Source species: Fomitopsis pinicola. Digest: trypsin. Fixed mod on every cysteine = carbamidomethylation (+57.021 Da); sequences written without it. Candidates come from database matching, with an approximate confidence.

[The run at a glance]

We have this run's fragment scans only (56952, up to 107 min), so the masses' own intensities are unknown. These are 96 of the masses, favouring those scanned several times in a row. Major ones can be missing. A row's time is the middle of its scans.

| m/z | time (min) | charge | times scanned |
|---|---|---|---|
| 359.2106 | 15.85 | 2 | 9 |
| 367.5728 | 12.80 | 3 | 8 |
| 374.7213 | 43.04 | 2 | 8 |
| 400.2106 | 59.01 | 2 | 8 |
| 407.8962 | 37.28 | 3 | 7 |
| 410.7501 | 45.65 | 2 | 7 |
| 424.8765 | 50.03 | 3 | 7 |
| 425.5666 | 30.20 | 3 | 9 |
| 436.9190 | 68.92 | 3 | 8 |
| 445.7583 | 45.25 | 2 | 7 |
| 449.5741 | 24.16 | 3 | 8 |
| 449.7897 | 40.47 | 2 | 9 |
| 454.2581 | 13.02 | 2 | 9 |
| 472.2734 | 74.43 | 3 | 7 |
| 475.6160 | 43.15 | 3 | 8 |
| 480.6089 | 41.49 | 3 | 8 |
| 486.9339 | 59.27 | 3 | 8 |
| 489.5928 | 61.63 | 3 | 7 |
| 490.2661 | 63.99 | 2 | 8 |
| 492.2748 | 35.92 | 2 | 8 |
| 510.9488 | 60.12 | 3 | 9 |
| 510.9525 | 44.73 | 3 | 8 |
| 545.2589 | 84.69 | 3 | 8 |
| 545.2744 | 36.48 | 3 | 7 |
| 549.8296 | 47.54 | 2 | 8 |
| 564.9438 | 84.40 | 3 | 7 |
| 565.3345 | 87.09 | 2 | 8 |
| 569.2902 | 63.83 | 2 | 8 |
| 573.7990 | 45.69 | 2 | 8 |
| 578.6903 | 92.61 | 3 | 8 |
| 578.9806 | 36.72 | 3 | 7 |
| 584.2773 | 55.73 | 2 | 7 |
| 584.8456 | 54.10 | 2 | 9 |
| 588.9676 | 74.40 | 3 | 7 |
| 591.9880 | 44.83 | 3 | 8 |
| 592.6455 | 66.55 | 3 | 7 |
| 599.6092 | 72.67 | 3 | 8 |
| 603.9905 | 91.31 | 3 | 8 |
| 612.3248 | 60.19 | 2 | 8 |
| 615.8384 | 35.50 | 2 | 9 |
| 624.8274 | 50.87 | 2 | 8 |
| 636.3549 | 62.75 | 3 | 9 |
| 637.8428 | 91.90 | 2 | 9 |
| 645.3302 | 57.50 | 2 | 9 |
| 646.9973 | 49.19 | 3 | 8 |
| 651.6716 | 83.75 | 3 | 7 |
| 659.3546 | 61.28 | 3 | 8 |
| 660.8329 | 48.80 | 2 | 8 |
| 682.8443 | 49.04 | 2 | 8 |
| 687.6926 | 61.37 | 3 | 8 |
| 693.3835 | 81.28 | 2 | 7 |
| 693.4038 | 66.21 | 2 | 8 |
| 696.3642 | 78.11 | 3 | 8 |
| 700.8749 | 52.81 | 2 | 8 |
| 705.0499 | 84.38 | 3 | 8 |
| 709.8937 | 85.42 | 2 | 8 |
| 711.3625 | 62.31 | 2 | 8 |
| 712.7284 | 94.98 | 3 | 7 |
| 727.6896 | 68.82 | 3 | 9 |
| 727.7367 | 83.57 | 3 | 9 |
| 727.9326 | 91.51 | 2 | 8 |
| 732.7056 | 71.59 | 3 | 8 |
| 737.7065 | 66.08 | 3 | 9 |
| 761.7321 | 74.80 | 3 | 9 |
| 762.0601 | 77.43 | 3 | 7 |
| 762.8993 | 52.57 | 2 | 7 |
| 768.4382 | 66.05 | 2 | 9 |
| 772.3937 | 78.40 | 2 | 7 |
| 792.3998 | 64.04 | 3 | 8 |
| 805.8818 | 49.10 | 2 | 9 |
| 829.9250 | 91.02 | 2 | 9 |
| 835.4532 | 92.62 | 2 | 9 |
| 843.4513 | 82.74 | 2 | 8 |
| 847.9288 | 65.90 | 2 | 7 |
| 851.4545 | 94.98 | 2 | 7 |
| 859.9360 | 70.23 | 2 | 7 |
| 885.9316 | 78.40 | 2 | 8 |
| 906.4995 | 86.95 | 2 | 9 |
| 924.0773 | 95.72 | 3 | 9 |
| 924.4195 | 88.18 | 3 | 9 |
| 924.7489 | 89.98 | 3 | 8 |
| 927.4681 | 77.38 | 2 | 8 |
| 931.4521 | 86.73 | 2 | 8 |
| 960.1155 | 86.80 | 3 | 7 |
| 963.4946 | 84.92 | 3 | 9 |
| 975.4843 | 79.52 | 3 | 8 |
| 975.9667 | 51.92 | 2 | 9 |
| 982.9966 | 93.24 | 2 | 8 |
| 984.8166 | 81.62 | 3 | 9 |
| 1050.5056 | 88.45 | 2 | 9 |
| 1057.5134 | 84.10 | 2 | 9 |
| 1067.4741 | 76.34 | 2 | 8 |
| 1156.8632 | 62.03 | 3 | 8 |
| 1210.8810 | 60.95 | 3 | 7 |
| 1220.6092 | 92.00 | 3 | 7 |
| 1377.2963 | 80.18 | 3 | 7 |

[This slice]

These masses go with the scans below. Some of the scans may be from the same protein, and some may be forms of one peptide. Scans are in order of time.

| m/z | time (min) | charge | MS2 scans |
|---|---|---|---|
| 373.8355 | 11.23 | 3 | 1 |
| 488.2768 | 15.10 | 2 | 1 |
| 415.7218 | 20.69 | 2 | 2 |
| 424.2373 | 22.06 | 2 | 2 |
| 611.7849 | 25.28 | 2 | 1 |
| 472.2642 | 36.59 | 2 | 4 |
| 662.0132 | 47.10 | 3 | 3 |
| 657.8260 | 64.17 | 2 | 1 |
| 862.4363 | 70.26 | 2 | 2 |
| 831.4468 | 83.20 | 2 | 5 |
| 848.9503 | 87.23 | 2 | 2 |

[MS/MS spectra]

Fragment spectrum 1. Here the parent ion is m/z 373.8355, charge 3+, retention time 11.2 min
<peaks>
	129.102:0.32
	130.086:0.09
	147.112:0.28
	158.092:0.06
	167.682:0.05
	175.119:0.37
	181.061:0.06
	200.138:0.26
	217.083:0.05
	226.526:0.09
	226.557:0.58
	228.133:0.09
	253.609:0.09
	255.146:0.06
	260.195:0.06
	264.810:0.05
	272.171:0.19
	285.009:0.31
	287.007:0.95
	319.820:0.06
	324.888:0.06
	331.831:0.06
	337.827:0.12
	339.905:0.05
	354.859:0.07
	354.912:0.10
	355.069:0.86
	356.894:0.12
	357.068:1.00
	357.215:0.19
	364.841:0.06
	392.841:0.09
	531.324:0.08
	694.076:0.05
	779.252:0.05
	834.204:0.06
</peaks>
Annotation: 175.119 -> y1, 200.138 -> b2, 158.092 -> y1-NH3
First choice: KADDQEEER
Confidence: 40%
Lower-ranked matches: none
Protein: Pre-mRNA-splicing factor CEF1 (FOMPIDRAFT_1160973, S8FK14, Fomitopsis schrenkii), if the peptide is right

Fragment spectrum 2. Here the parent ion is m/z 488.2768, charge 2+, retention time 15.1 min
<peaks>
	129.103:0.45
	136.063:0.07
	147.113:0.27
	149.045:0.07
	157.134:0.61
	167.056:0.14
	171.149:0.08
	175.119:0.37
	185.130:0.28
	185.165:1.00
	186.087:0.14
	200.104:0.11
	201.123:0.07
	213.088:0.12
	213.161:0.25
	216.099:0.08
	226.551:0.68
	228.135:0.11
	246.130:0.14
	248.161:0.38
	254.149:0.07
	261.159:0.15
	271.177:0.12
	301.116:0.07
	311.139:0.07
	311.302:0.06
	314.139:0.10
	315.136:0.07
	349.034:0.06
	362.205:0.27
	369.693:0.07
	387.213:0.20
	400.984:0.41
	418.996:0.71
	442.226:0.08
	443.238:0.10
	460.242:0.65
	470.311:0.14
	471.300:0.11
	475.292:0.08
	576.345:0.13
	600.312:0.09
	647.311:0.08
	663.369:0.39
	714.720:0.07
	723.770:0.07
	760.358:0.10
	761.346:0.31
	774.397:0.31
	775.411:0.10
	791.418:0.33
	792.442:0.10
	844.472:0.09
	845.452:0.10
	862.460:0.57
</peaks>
Annotation: 147.113 -> y1, 261.159 -> y2, 362.205 -> y3, 475.292 -> y4, 576.345 -> y5, 663.369 -> y6, 791.418 -> y7, 862.460 -> y8, 185.130 -> b2, 129.103 -> y1-H2O, 774.397 -> y7-NH3, 387.213 -> y7-H2O(2+), 845.452 -> y8-NH3, 157.134 -> a2
First choice: IAQSTLTNK
Confidence: 99%
Lower-ranked matches: none
Protein: ATPase V1/A1 complex subunit E (FOMPIDRAFT_132605, S8FIK9, Fomitopsis schrenkii)

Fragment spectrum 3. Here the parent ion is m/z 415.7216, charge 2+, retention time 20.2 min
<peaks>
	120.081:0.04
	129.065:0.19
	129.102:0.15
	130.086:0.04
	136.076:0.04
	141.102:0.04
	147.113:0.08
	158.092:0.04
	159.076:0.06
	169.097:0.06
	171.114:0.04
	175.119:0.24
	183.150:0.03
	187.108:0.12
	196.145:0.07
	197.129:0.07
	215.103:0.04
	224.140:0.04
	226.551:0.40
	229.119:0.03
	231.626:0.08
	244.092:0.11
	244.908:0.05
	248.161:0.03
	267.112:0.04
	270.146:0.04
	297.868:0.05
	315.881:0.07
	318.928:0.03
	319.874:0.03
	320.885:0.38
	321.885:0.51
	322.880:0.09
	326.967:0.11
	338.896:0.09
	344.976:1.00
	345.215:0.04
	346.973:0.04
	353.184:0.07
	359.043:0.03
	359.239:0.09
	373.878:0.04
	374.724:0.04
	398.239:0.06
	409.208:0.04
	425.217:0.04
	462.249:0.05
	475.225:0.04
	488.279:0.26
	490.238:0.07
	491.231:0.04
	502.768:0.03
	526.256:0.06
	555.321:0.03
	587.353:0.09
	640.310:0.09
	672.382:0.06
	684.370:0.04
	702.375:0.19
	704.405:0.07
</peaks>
Annotation: 175.119 -> y1, 359.239 -> y3, 488.279 -> y4, 587.353 -> y5, 702.375 -> y6, 129.065 -> b2, 244.092 -> b3, 158.092 -> y1-NH3, 684.370 -> y6-H2O
First choice: GADVEIAR
Confidence: 98%
Lower-ranked matches: none
Protein: ATPase V1/A1 complex subunit E (FOMPIDRAFT_132605, S8FIK9, Fomitopsis schrenkii)

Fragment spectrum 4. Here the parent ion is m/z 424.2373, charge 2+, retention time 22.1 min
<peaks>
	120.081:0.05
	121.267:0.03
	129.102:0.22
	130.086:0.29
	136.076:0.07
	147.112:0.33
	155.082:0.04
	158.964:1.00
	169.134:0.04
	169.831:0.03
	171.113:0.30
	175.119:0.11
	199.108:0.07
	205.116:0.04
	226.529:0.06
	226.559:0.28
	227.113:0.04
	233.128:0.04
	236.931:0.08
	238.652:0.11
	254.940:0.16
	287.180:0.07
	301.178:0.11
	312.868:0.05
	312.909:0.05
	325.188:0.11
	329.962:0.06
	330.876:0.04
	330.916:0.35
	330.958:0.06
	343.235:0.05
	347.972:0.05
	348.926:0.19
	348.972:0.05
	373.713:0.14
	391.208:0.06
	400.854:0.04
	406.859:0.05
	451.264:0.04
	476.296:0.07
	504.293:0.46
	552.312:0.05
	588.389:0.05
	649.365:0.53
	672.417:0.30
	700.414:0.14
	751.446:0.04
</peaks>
Annotation: 175.119 -> y1, 451.264 -> y3, 552.312 -> y4, 649.365 -> y5, 325.188 -> y5(2+), 373.713 -> y6(2+), 199.108 -> b2, 171.113 -> a2, 136.076 -> imm Y
First choice: TPPTYIR
Confidence: 80%
Lower-ranked matches: none
Protein: V-type proton ATPase subunit a (FOMPIDRAFT_161737, S8E5Y5, Fomitopsis schrenkii), if the peptide is right

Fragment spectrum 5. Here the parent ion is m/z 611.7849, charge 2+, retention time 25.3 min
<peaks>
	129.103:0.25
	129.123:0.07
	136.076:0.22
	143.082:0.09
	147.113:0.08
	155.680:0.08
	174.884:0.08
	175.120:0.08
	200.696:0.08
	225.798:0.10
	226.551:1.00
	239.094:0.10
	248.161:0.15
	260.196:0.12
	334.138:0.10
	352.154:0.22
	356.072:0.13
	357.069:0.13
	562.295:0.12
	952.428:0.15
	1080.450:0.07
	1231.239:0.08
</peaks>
Annotation: 147.113 -> y1, 248.161 -> y2, 952.428 -> y8, 143.082 -> b2, 129.103 -> y1-H2O
First choice: AAQTMDELDTK
Confidence: 90%
Lower-ranked matches: none
Protein: V-type proton ATPase subunit a (FOMPIDRAFT_161737, S8E5Y5, Fomitopsis schrenkii)

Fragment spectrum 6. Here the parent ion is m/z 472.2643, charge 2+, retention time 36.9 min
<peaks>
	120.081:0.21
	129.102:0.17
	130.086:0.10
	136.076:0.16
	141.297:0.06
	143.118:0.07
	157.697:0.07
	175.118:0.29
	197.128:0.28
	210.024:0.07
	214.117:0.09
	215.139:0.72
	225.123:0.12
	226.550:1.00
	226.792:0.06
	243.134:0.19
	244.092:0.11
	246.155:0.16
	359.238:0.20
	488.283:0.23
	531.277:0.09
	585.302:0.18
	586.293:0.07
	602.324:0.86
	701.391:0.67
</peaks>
Annotation: 175.118 -> y1, 246.155 -> y2, 359.238 -> y3, 488.283 -> y4, 602.324 -> y5, 701.391 -> y6, 243.134 -> b2, 585.302 -> y5-NH3, 225.123 -> b2-H2O, 215.139 -> a2, 214.117 -> internal VN, 244.092 -> internal NE
First choice: ELVNELAR
Confidence: 99%
Lower-ranked matches: none
Protein: ATPase V1/A1 complex subunit E (FOMPIDRAFT_132605, S8FIK9, Fomitopsis schrenkii)

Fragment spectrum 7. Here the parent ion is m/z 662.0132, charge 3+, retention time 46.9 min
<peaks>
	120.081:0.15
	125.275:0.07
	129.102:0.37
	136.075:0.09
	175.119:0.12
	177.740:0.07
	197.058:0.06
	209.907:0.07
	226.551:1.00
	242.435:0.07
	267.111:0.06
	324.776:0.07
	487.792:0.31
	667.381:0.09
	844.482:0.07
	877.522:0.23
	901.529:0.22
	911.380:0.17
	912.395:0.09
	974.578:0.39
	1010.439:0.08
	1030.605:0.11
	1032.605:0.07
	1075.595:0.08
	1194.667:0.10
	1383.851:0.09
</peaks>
Annotation: 175.119 -> y1, 667.381 -> y5, 877.522 -> y7, 974.578 -> y8, 487.792 -> y8(2+), 911.380 -> b9, 1010.439 -> b10
First choice: HATEEAGTNVPPILHELR
Confidence: 90%
Lower-ranked matches: none
Protein: V-type proton ATPase subunit a (FOMPIDRAFT_161737, S8E5Y5, Fomitopsis schrenkii)

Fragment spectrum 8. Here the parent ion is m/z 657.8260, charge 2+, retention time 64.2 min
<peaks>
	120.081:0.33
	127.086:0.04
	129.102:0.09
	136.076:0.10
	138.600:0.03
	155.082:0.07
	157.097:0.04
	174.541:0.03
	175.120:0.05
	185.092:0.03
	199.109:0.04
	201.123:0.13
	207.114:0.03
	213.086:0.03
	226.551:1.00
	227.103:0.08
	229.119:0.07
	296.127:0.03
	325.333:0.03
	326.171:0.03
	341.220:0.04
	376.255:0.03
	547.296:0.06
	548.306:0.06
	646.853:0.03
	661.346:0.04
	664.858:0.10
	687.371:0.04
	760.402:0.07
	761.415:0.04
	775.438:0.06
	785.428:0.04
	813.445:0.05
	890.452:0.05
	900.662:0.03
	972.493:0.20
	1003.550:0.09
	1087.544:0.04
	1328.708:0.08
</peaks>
Annotation: 175.120 -> y1, 547.296 -> y4, 661.346 -> y5, 760.402 -> y6, 972.493 -> y8, 229.119 -> b2, 201.123 -> a2, 120.081 -> imm F
First choice: DLNPDVNPFQR
Confidence: 99%
Lower-ranked matches: none
Protein: V-type proton ATPase subunit a (FOMPIDRAFT_161737, S8E5Y5, Fomitopsis schrenkii)

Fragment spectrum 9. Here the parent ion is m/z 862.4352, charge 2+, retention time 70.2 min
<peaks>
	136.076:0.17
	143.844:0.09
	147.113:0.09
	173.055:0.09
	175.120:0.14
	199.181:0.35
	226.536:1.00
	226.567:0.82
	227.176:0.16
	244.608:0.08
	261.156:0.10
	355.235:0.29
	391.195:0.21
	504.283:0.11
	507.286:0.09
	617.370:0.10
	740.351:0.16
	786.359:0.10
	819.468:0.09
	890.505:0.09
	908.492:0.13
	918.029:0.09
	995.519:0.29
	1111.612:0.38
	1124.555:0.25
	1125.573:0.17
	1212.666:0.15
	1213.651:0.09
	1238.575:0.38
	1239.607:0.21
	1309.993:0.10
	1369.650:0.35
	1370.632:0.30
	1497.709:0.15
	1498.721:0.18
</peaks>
Annotation: 175.120 -> y1, 391.195 -> y3, 504.283 -> y4, 617.370 -> y5, 908.492 -> y7, 995.519 -> y8, 1124.555 -> y9, 1369.650 -> y11, 1497.709 -> y12, 227.176 -> b2, 355.235 -> b3, 740.351 -> y12-H2O(2+), 199.181 -> a2, 136.076 -> imm Y, 1498.721 -> y12 M+1
First choice: LIQMNESYQLLSER
Confidence: 99%
Lower-ranked matches: none
Protein: V-type proton ATPase subunit a (FOMPIDRAFT_161737, S8E5Y5, Fomitopsis schrenkii)

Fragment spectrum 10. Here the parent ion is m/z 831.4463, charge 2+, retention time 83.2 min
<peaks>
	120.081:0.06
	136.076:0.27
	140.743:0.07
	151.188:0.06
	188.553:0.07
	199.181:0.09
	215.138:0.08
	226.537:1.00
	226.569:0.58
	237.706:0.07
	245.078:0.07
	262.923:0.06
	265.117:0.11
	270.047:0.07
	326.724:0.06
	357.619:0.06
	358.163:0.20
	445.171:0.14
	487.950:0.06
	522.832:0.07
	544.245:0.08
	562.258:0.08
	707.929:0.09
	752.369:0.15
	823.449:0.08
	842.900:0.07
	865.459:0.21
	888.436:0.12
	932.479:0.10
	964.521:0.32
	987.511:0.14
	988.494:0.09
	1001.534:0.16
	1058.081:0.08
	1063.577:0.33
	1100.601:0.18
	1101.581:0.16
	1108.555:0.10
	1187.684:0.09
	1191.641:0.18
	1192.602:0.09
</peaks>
Annotation: 752.369 -> y7, 865.459 -> y8, 964.521 -> y9, 1063.577 -> y10, 1191.641 -> y11, 358.163 -> b3, 215.138 -> a2, 120.081 -> imm F
First choice: LEDLQVVLFNTGASR
Confidence: 90%
Lower-ranked matches: none
Protein: V-type proton ATPase subunit a (FOMPIDRAFT_161737, S8E5Y5, Fomitopsis schrenkii)

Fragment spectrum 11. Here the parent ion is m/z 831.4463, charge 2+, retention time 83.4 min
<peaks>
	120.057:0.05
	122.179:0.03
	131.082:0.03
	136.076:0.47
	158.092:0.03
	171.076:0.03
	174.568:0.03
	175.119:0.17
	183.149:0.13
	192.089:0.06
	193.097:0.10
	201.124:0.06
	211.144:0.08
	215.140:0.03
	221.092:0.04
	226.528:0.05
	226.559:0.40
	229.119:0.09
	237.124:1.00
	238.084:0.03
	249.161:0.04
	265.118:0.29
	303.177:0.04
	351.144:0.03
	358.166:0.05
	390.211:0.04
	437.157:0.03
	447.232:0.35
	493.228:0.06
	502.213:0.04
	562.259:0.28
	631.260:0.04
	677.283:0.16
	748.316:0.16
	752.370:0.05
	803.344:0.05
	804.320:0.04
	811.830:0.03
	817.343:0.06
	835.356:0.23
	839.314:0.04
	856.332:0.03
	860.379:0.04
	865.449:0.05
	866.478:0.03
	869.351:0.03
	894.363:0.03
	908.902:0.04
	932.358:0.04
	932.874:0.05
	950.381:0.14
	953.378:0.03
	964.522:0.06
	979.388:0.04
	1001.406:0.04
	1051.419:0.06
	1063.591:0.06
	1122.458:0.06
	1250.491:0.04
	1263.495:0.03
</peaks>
The same precursor as scan 10 and at about the same time. Shared peaks include scan 10's b3, y7, y8, y9 and y10.
Annotation: 175.119 -> y1, 390.211 -> y4, 752.370 -> y7, 865.449 -> y8, 964.522 -> y9, 1063.591 -> y10, 358.166 -> b3, 158.092 -> y1-NH3, 215.140 -> a2
First choice: LEDLQVVLFNTGASR
Confidence: 90%
Lower-ranked matches: none
Protein: V-type proton ATPase subunit a (FOMPIDRAFT_161737, S8E5Y5, Fomitopsis schrenkii)

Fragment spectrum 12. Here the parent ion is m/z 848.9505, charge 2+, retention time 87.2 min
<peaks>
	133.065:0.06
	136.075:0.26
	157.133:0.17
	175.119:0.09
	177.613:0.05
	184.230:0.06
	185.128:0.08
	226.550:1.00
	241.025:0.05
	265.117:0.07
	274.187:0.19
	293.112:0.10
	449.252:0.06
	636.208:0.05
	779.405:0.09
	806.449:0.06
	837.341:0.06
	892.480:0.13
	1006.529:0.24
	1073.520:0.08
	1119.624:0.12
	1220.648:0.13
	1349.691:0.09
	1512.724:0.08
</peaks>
Annotation: 175.119 -> y1, 274.187 -> y2, 779.405 -> y6, 892.480 -> y7, 1006.529 -> y8, 1119.624 -> y9, 1220.648 -> y10, 1349.691 -> y11, 185.128 -> b2, 157.133 -> a2, 265.117 -> internal YE-CO, 293.112 -> internal YE, 136.075 -> imm Y
First choice: AIYETLNLLNYDVR
Confidence: 99%
Lower-ranked matches: none
Protein: V-type proton ATPase subunit a (FOMPIDRAFT_161737, S8E5Y5, Fomitopsis schrenkii)

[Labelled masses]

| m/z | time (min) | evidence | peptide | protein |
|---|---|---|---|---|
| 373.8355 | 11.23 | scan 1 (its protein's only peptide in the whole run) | KADDQEEER (only a guess) | Pre-mRNA-splicing factor CEF1 (S8FK14), if the peptide is right (rests on one peptide) |
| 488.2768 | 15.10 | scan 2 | IAQSTLTNK | ATPase V1/A1 complex subunit E (S8FIK9) |
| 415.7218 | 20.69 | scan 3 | GADVEIAR | ATPase V1/A1 complex subunit E (S8FIK9) |
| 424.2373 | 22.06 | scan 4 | TPPTYIR (uncertain) | V-type proton ATPase subunit a (S8E5Y5), if the peptide is right |
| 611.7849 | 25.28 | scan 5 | AAQTMDELDTK | V-type proton ATPase subunit a (S8E5Y5) |
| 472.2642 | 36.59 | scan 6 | ELVNELAR | ATPase V1/A1 complex subunit E (S8FIK9) |
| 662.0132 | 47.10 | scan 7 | HATEEAGTNVPPILHELR | V-type proton ATPase subunit a (S8E5Y5) |
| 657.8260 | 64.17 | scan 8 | DLNPDVNPFQR | V-type proton ATPase subunit a (S8E5Y5) |
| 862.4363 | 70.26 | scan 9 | LIQMNESYQLLSER | V-type proton ATPase subunit a (S8E5Y5) |
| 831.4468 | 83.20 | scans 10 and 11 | LEDLQVVLFNTGASR | V-type proton ATPase subunit a (S8E5Y5) |
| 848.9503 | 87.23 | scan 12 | AIYETLNLLNYDVR | V-type proton ATPase subunit a (S8E5Y5) |

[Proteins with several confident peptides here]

- Scans 2, 3 and 6: 3 peptides of ATPase V1/A1 complex subunit E (FOMPIDRAFT_132605, S8FIK9, Fomitopsis schrenkii). These scans cover residues 73-81, 103-110 and 141-148 of its 227 residues.
- Scans 5, 7, 8, 9, 10, 11 and 12: 6 peptides of V-type proton ATPase subunit a (FOMPIDRAFT_161737, S8E5Y5, Fomitopsis schrenkii). These scans cover residues 43-53, 101-111, 119-132, 286-300, 323-336 and 360-377 of its 836 residues. Scan 4 may belong here too.